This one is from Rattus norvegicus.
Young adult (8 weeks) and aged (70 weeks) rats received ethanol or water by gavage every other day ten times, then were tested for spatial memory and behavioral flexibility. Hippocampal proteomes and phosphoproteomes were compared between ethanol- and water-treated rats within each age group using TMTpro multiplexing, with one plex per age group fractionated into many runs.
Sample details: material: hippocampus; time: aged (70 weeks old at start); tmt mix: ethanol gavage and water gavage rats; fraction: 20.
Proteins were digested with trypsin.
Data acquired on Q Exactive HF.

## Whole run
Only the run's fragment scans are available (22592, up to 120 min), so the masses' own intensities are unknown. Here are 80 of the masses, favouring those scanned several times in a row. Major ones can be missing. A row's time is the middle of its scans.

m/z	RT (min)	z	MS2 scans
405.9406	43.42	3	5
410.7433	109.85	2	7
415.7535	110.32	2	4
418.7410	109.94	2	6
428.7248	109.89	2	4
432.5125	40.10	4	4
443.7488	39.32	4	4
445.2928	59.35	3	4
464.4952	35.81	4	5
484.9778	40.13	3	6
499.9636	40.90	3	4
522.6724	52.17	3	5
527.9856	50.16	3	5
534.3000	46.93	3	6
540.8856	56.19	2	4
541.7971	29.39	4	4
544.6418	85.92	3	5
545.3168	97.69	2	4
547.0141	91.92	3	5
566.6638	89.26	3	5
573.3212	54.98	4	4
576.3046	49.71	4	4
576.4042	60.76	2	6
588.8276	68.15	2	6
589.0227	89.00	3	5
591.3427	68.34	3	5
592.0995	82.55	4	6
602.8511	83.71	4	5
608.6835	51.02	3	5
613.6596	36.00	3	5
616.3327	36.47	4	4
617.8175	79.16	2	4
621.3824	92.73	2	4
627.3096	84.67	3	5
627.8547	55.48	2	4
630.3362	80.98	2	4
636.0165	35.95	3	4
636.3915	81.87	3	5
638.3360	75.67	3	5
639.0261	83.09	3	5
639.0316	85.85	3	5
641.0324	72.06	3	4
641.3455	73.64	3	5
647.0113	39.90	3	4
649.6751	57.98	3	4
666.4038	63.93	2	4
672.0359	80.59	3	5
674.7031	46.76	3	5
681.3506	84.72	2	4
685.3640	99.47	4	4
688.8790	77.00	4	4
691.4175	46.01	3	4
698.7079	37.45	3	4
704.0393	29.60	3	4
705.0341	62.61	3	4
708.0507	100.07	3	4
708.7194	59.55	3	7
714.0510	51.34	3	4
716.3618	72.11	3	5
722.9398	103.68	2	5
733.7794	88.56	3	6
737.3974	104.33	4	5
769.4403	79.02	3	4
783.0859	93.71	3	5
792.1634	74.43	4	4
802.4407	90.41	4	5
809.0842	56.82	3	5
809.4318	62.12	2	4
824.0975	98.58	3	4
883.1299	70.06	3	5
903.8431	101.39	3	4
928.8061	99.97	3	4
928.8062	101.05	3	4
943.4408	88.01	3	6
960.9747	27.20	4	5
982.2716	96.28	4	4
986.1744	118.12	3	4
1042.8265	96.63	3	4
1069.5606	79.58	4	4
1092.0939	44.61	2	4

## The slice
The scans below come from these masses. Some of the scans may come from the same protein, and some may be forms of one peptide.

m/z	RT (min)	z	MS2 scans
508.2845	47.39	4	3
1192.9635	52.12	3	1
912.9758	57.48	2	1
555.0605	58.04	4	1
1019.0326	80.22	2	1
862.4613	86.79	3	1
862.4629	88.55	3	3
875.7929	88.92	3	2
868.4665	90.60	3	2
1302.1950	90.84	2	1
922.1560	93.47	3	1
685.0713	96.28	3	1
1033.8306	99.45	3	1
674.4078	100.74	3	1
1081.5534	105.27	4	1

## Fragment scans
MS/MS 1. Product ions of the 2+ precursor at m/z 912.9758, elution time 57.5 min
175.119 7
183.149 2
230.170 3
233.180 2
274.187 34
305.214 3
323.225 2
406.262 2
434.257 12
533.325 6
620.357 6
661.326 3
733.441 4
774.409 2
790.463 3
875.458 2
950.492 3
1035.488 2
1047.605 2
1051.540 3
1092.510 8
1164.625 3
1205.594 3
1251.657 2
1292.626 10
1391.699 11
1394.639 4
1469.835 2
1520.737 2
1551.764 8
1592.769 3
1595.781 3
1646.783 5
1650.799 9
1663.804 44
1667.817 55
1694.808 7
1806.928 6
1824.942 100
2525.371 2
Sequence: [TMTpro]-EVSLGC[Carbamidomethyl]TLSGQDVR
Match probability: 0.99
Explained peaks: 175.119 -> y1 | 274.187 -> y2 | 305.214 -> whole tag | 406.262 -> a1 | 434.257 -> b1 | 533.325 -> b2 | 620.357 -> b3 | 661.326 -> y6 | 733.441 -> b4 | 774.409 -> y7 | 790.463 -> b5 | 875.458 -> y8 | 950.492 -> b6 | 1035.488 -> y9 | 1051.540 -> b7 | 1092.510 -> y10 | 1164.625 -> b8 | 1205.594 -> y11 | 1251.657 -> b9 | 1292.626 -> y12 | 1391.699 -> y13 | 1551.764 -> b12 | 1824.942 -> parent

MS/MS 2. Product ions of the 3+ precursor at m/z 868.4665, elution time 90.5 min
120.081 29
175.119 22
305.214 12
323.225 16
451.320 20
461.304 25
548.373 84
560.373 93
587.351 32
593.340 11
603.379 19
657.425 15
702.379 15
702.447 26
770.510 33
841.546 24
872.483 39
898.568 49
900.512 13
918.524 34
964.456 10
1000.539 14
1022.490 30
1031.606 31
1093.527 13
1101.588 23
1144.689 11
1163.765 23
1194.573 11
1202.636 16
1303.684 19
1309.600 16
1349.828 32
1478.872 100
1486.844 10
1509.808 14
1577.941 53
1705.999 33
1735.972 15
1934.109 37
Sequence: [TMTpro]-GVVPLAGTDGETTTQGLDGLLER
Match probability: 0.99
Explained peaks: 175.119 -> y1 | 305.214 -> whole tag | 461.304 -> b2 | 560.373 -> b3 | 587.351 -> y5 | 657.425 -> b4 | 702.379 -> y6 | 770.510 -> b5 | 841.546 -> b6 | 872.483 -> y8 | 898.568 -> b7 | 1000.539 -> y9 | 1101.588 -> y10 | 1202.636 -> y11 | 1303.684 -> y12
Looks chimeric with: [TMTpro]-K[TMTpro]VVLDGEEVQIDILDTAGQEDYAAIR [z=4] - 593.340 -> y5 | 1022.490 -> y9 | 1093.527 -> y10 | 1163.765 -> b5 | 1194.573 -> y11 | 1309.600 -> y12 | 1349.828 -> b7 | 1478.872 -> b8 | 1577.941 -> b9 | 1705.999 -> b10 | 1934.109 -> b12

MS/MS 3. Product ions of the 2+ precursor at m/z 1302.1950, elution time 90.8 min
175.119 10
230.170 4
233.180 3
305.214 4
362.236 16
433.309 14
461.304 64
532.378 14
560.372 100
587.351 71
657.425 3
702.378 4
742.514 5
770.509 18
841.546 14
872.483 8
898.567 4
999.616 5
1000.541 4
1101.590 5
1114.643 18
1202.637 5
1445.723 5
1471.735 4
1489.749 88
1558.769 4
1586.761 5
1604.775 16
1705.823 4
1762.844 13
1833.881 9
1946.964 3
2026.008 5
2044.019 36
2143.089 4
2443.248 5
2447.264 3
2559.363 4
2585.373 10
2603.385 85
The same neutral mass as scan 2, in a different charge state and at about the same time. The peaks in common include that scan's b7, y1, y5, y6, y8, y9, y10 and y11.
Sequence: [TMTpro]-GVVPLAGTDGETTTQGLDGLLER
Match probability: 0.99
Explained peaks: 175.119 -> y1 | 305.214 -> whole tag | 362.236 -> b1 | 433.309 -> a2 | 461.304 -> b2 | 532.378 -> a3 | 560.372 -> b3 | 587.351 -> y5 | 657.425 -> b4 | 702.378 -> y6 | 742.514 -> a5 | 770.509 -> b5 | 841.546 -> b6 | 872.483 -> y8 | 898.567 -> b7 | 999.616 -> b8 | 1000.541 -> y9 | 1101.590 -> y10 | 1114.643 -> b9 | 1202.637 -> y11 | 1471.735 -> y14-H2O | 1489.749 -> y14 | 1586.761 -> y15-H2O | 1604.775 -> y15 | 1705.823 -> y16 | 1762.844 -> y17 | 1833.881 -> y18 | 1946.964 -> y19 | 2026.008 -> y20-H2O | 2044.019 -> y20 | 2143.089 -> y21 | 2603.385 -> parent

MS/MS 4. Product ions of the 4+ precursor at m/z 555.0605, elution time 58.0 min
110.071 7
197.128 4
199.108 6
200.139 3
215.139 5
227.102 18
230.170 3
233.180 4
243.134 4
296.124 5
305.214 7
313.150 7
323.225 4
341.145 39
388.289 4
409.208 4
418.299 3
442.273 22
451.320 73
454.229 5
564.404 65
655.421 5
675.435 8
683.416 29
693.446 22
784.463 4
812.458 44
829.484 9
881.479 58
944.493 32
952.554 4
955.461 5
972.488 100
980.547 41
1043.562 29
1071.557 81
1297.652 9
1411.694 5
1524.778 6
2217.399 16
Sequence: no confident match

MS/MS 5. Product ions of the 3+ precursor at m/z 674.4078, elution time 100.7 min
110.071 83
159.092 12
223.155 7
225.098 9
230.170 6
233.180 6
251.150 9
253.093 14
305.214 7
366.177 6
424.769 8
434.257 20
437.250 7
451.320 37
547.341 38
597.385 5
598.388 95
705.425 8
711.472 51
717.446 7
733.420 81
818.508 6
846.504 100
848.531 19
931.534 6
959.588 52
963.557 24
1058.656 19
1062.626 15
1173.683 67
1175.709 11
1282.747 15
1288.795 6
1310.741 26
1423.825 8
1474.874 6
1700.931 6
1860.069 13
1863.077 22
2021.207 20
Sequence: [TMTpro]-EIWLLVDHLFK[TMTpro]
Match probability: 0.99
Explained peaks: 110.071 -> Imm-H | 159.092 -> Imm-W | 223.155 -> int. HL-CO | 225.098 -> int. DH-CO | 251.150 -> int. HL | 253.093 -> int. DH | 305.214 -> whole tag | 366.177 -> int. DHL | 424.769 -> y4 2+ | 434.257 -> b1 | 451.320 -> y1 | 547.341 -> b2 | 598.388 -> y2 | 705.425 -> a3 | 711.472 -> y3 | 733.420 -> b3 | 818.508 -> a4 | 846.504 -> b4 | 848.531 -> y4 | 959.588 -> b5 | 963.557 -> y5 | 1058.656 -> b6 | 1062.626 -> y6 | 1173.683 -> b7 | 1175.709 -> y7 | 1282.747 -> a8 | 1288.795 -> y8 | 1310.741 -> b8 | 1423.825 -> b9 | 1474.874 -> y9 | 2021.207 -> parent

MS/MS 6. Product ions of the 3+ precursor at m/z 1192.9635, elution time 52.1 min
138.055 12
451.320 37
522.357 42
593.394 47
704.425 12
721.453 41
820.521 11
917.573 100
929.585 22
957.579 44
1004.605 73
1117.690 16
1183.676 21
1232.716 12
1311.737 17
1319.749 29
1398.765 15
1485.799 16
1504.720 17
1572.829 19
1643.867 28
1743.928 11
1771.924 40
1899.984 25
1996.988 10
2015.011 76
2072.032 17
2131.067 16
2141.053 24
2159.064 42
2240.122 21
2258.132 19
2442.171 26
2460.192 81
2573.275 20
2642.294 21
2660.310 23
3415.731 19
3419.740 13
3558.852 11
Sequence: [TMTpro]-ARPSQLPEQSSSAQQN[Deamidated]GSVSDISPVQAAK[TMTpro]
Match probability: 0.95
Explained peaks: 451.320 -> y1 | 522.357 -> y2 | 593.394 -> y3 | 704.425 -> y4-NH3 | 721.453 -> y4 | 820.521 -> y5 | 917.573 -> y6 | 929.585 -> a6 | 957.579 -> b6 | 1004.605 -> y7 | 1117.690 -> y8 | 1183.676 -> b8 | 1232.716 -> y9 | 1311.737 -> b9 | 1319.749 -> y10 | 1398.765 -> b10 | 1485.799 -> b11 | 1572.829 -> b12 | 1643.867 -> b13 | 1743.928 -> a14 | 1771.924 -> b14 | 1899.984 -> b15 | 1996.988 -> b16-H2O | 2015.011 -> b16 | 2072.032 -> b17 | 2131.067 -> a18 | 2141.053 -> b18-H2O | 2159.064 -> b18 | 2240.122 -> b19-H2O | 2258.132 -> b19 | 2442.171 -> b21-H2O | 2460.192 -> b21 | 2573.275 -> b22 | 2642.294 -> b23-H2O | 2660.310 -> b23

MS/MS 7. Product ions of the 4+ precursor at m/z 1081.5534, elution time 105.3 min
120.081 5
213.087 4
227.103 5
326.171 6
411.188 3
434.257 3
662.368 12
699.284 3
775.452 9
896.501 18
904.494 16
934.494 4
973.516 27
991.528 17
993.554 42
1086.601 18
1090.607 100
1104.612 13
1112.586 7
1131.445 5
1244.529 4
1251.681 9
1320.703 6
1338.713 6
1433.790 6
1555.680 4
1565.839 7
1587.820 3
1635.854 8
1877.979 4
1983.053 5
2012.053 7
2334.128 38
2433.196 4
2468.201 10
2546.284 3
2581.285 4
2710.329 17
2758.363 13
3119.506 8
Sequence: unknown

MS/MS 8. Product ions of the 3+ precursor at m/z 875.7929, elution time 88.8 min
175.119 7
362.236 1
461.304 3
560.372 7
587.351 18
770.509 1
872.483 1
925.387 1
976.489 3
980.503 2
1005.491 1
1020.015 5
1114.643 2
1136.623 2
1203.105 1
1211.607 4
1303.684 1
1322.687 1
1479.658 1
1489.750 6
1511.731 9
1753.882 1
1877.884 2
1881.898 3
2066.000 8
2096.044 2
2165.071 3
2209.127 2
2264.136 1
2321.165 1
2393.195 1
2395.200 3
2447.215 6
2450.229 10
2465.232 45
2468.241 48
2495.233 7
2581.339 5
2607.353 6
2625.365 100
Compared with scan 2, this peptide measures about 21.98 Da heavier. The peaks in common include that scan's b2, b3, b5, y1, y5, y8 and y12.
Sequence: [TMTpro]-GVVPLAGTDGETTTQGLDGLLER with a sodium ion in place of a proton (+21.982 Da); the site is not settled
Match probability: 0.90
Explained peaks: 175.119 -> y1 | 362.236 -> b1 | 461.304 -> b2 | 560.372 -> b3 | 587.351 -> y5 | 770.509 -> b5 | 872.483 -> y8 | 1114.643 -> b9 | 1303.684 -> y12 | 1322.687 -> b11 | 1511.731 -> y14 | 1753.882 -> b15 | 2066.000 -> y20 | 2096.044 -> b19 | 2165.071 -> y21 | 2209.127 -> b20 | 2264.136 -> y22 | 2625.365 -> parent

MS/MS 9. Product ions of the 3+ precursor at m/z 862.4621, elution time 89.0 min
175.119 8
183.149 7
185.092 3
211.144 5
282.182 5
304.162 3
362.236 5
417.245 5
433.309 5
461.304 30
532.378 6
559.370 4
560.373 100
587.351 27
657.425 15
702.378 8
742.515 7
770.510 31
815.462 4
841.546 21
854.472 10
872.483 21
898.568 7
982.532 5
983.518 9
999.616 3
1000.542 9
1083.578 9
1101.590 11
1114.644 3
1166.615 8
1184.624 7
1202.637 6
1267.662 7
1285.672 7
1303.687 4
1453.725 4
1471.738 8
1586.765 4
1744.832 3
Sequence: unassigned

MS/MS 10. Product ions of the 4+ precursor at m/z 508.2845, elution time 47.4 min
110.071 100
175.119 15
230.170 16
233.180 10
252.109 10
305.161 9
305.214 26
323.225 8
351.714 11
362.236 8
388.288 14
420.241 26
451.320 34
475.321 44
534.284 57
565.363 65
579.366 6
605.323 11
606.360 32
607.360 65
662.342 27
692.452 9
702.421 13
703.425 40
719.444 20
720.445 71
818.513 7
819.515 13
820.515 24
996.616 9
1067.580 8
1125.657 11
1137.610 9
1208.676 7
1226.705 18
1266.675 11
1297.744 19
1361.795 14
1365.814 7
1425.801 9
Sequence: [TMTpro]-DNAGAATEEFIK[TMTpro]R
Match probability: 0.99
Explained peaks: 175.119 -> y1 | 305.214 -> whole tag | 420.241 -> b1 | 534.284 -> b2 | 605.323 -> b3 | 662.342 -> b4 | 996.616 -> y5 | 1125.657 -> y6 | 1226.705 -> y7 | 1297.744 -> y8 | 1425.801 -> y10
Looks chimeric with: [TMTpro]-GLMLVHNK[TMTpro] [z=3] - 451.320 -> y1 | 475.321 -> b2 | 565.363 -> y2 | 606.360 -> b3 | 702.421 -> y3 | 719.444 -> b4 | 818.513 -> b5

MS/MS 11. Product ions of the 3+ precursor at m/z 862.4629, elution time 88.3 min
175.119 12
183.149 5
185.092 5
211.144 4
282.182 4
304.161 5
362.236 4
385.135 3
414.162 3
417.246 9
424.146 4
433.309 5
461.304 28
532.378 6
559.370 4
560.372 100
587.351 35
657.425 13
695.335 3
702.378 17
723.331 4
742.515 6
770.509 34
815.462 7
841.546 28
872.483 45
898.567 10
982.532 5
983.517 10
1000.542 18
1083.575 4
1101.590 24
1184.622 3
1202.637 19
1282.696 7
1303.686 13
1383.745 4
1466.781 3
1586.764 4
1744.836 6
Sequence: [TMTpro]-GVVPLAGTDGE[Dehydrated]TTTQGLDGLLER
Match probability: 0.35
Competing matches: [TMTpro]-GVVPLAGTD[Dehydrated]GETTTQGLDGLLER, 0.35; [TMTpro]-GVVPLAGT[Dehydrated]DGETTTQGLDGLLER, 0.20
Explained peaks (best match): 175.119 -> y1 | 183.149 -> int. PL-CO | 211.144 -> int. PL | 282.182 -> int. PLA | 304.161 -> y2 | 362.236 -> b1 | 385.135 -> int. TDGE[Dehydrated] | 417.246 -> y3 | 433.309 -> a2 | 461.304 -> b2 | 532.378 -> a3 | 560.372 -> b3 | 587.351 -> y5 | 657.425 -> b4 | 702.378 -> y6 | 742.515 -> a5 | 770.509 -> b5 | 815.462 -> y7 | 841.546 -> b6 | 872.483 -> y8 | 898.567 -> b7 | 982.532 -> y9-H2O | 983.517 -> y9-NH3 | 1000.542 -> y9 | 1083.575 -> y10-H2O | 1101.590 -> y10 | 1184.622 -> y11-H2O | 1202.637 -> y11 | 1282.696 -> b11 | 1303.686 -> y12 | 1383.745 -> b12 | 1466.781 -> b13-H2O | 1586.764 -> y15 | 1744.836 -> y17

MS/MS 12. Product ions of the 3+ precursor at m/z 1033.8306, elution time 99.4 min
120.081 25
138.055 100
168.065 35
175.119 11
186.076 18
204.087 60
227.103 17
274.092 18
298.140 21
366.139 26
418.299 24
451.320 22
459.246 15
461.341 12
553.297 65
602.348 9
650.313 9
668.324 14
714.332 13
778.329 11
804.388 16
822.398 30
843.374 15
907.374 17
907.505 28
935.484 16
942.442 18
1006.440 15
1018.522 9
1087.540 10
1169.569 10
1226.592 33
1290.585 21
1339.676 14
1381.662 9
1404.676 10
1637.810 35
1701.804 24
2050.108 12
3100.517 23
Sequence: [TMTpro]-IC[Trioxidation]DPGLTAFEPEALGNLVEGM[Oxidation]DFHR
Match probability: 0.35
Competing matches: none of these, 0.65
Explained peaks: 120.081 -> Imm-F | 175.119 -> y1 | 418.299 -> b1 | 459.246 -> y3 | 714.332 -> y6-CH4SO | 778.329 -> y6 | 843.374 -> y7-CH4SO | 907.374 -> y7 | 942.442 -> y8-CH4SO | 1006.440 -> y8 | 1169.569 -> y10-CH4SO | 1226.592 -> y11-CH4SO | 1290.585 -> y11 | 1339.676 -> y12-CH4SO | 1381.662 -> b10-H2O

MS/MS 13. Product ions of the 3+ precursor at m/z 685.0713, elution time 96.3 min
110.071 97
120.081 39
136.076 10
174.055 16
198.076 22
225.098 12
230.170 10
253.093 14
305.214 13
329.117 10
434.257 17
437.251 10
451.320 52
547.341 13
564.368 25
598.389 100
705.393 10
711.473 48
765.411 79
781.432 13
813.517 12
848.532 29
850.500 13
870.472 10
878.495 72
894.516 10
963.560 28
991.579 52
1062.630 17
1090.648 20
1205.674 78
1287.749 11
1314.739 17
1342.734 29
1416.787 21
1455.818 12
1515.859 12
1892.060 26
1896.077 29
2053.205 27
Against scan 5, the neutral mass is about 31.99 Da heavier. Recurring here: scan 5's b1, b2, y1, y2, y3, y4, y5 and y6. Moved by the same mass: scan 5's b3 to 765.411, b4 to 878.495, b5 to 991.579, b6 to 1090.648, b7 to 1205.674.
Sequence: [TMTpro]-EIW[Dioxidation]LLVDHLFK[TMTpro]
Match probability: 0.90
Explained peaks: 110.071 -> Imm-H | 120.081 -> Imm-F | 225.098 -> int. DH-CO | 253.093 -> int. DH | 305.214 -> whole tag | 434.257 -> b1 | 451.320 -> y1 | 547.341 -> b2 | 598.389 -> y2 | 711.473 -> y3 | 765.411 -> b3 | 848.532 -> y4 | 850.500 -> a4 | 878.495 -> b4 | 963.560 -> y5 | 991.579 -> b5 | 1062.630 -> y6 | 1090.648 -> b6 | 1205.674 -> b7 | 1314.739 -> a8 | 1342.734 -> b8 | 1455.818 -> b9 | 2053.205 -> parent

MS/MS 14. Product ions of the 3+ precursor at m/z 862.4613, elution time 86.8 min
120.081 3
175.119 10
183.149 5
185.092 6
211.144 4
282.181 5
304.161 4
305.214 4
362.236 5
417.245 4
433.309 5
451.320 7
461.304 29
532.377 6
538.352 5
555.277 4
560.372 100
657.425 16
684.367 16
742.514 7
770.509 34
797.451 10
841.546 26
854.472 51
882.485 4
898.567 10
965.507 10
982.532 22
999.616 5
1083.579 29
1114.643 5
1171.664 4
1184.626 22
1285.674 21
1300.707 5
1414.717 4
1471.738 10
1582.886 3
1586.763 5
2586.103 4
Against scan 3, this peptide measures about 18.01 Da lighter. The peaks in common include that scan's b3, b4, b5, b6, b7, b8, b9 and y1. Moved by the same mass: scan 3's y6 to 684.367, y8 to 854.472, y9 to 982.532, y10 to 1083.579, y11 to 1184.626.
Sequence: [TMTpro]-GVVPLAGTDGETTTQGLD[Dehydrated]GLLER
Match probability: 0.85
Competing matches: none of these, 0.15
Explained peaks: 175.119 -> y1 | 183.149 -> int. PL-CO | 211.144 -> int. PL | 282.181 -> int. PLA | 304.161 -> y2 | 305.214 -> whole tag | 362.236 -> b1 | 417.245 -> y3 | 433.309 -> a2 | 461.304 -> b2 | 532.377 -> a3 | 555.277 -> int. PLAGTD | 560.372 -> b3 | 657.425 -> b4 | 684.367 -> y6 | 742.514 -> a5 | 770.509 -> b5 | 797.451 -> y7 | 841.546 -> b6 | 854.472 -> y8 | 898.567 -> b7 | 965.507 -> y9-NH3 | 982.532 -> y9 | 999.616 -> b8 | 1083.579 -> y10 | 1114.643 -> b9 | 1171.664 -> b10 | 1184.626 -> y11 | 1285.674 -> y12 | 1300.707 -> b11 | 1414.717 -> y13 | 1471.738 -> y14 | 1586.763 -> y15

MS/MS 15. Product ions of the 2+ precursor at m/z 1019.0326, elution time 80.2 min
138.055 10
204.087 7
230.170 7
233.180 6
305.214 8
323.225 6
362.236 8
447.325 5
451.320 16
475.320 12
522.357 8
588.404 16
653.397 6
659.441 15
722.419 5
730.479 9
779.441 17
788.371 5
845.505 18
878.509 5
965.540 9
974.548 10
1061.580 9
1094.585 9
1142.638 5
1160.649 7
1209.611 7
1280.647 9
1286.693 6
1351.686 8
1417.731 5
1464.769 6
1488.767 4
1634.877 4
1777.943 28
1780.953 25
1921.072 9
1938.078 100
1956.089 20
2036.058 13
Sequence: [TMTpro]-GILAADESVGS[Phospho]MAK[TMTpro]
Match probability: 0.99
Explained peaks: 305.214 -> whole tag | 362.236 -> b1 | 447.325 -> a2 | 451.320 -> y1 | 475.320 -> b2 | 522.357 -> y2 | 588.404 -> b3 | 653.397 -> y3 | 659.441 -> b4 | 722.419 -> y4-H3PO4 | 730.479 -> b5 | 779.441 -> y5-H3PO4 | 845.505 -> b6 | 878.509 -> y6-H3PO4 | 965.540 -> y7-H3PO4 | 974.548 -> b7 | 1061.580 -> b8 | 1094.585 -> y8-H3PO4 | 1142.638 -> b9-H2O | 1160.649 -> b9 | 1209.611 -> y9-H3PO4 | 1280.647 -> y10-H3PO4 | 1286.693 -> b11-H3PO4 | 1351.686 -> y11-H3PO4 | 1417.731 -> b12-H3PO4 | 1464.769 -> y12-H3PO4 | 1488.767 -> b13-H3PO4

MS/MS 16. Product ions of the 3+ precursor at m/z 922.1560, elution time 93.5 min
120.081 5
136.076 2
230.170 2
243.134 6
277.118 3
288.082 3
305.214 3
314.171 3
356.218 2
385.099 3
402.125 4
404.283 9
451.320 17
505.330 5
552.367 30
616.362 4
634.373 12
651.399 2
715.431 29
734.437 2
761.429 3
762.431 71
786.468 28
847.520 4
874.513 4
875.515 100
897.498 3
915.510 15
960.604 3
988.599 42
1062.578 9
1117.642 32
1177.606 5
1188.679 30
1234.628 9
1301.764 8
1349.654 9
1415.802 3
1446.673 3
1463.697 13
Sequence: [TMTpro]-VTEQLIEAINN[Deamidated]GDFEAYTK[TMTpro]
Match probability: 0.99
Explained peaks: 120.081 -> Imm-F | 136.076 -> Imm-Y | 243.134 -> int. IE | 277.118 -> int. FE | 288.082 -> int. N[Deamidated]GD | 305.214 -> whole tag | 314.171 -> int. IEA | 356.218 -> int. LIE | 402.125 -> int. NN[Deamidated]GD | 404.283 -> b1 | 451.320 -> y1 | 505.330 -> b2 | 552.367 -> y2 | 616.362 -> b3-H2O | 634.373 -> b3 | 715.431 -> y3 | 734.437 -> a4 | 762.431 -> b4 | 786.468 -> y4 | 847.520 -> a5 | 875.515 -> b5 | 897.498 -> y5-H2O | 915.510 -> y5 | 960.604 -> a6 | 988.599 -> b6 | 1062.578 -> y6 | 1117.642 -> b7 | 1177.606 -> y7 | 1188.679 -> b8 | 1234.628 -> y8 | 1301.764 -> b9 | 1349.654 -> y9 | 1415.802 -> b10 | 1446.673 -> y10-NH3 | 1463.697 -> y10

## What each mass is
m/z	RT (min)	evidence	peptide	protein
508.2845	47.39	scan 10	[TMTpro]-DNAGAATEEFIK[TMTpro]R	Aldoc
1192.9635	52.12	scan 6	[TMTpro]-ARPSQLPEQSSSAQQN[Deamidated]GSVSDISPVQAAK[TMTpro]	Kif2a
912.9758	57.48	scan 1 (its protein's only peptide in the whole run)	[TMTpro]-EVSLGC[Carbamidomethyl]TLSGQDVR	Sntb2 (rests on one peptide)
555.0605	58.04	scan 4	unlabelled	-
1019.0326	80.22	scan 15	[TMTpro]-GILAADESVGS[Phospho]MAK[TMTpro]	Aldoc
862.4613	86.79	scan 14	[TMTpro]-GVVPLAGTDGETTTQGLD[Dehydrated]GLLER	Aldoc
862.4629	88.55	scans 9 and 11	[TMTpro]-GVVPLAGTDGE[Dehydrated]TTTQGLDGLLER (site uncertain)	Aldoc
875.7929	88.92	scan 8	[TMTpro]-GVVPLAGTDGETTTQGLDGLLER plus a sodium ion in place of a proton (+21.982 Da), site not determined	Aldoc
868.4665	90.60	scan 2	[TMTpro]-GVVPLAGTDGETTTQGLDGLLER	Aldoc
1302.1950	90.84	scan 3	[TMTpro]-GVVPLAGTDGETTTQGLDGLLER	Aldoc
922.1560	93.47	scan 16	[TMTpro]-VTEQLIEAINN[Deamidated]GDFEAYTK[TMTpro]	Camk2d
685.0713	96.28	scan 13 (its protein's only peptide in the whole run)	[TMTpro]-EIW[Dioxidation]LLVDHLFK[TMTpro]	Ocrl (rests on one peptide)
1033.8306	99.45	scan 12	[TMTpro]-IC[Trioxidation]DPGLTAFEPEALGNLVEGM[Oxidation]DFHR (only a guess)	Camk2d, if the peptide is right
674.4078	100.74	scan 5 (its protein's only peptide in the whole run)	[TMTpro]-EIWLLVDHLFK[TMTpro]	Ocrl (rests on one peptide)
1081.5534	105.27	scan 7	unlabelled	-

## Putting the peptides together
- Scans 2, 3, 8, 10, 11, 14 and 15: 3 peptides of Fructose-bisphosphate aldolase C (Aldoc, P09117). These scans cover residues 29-42, 112-134 and 319-331 of its 363 residues.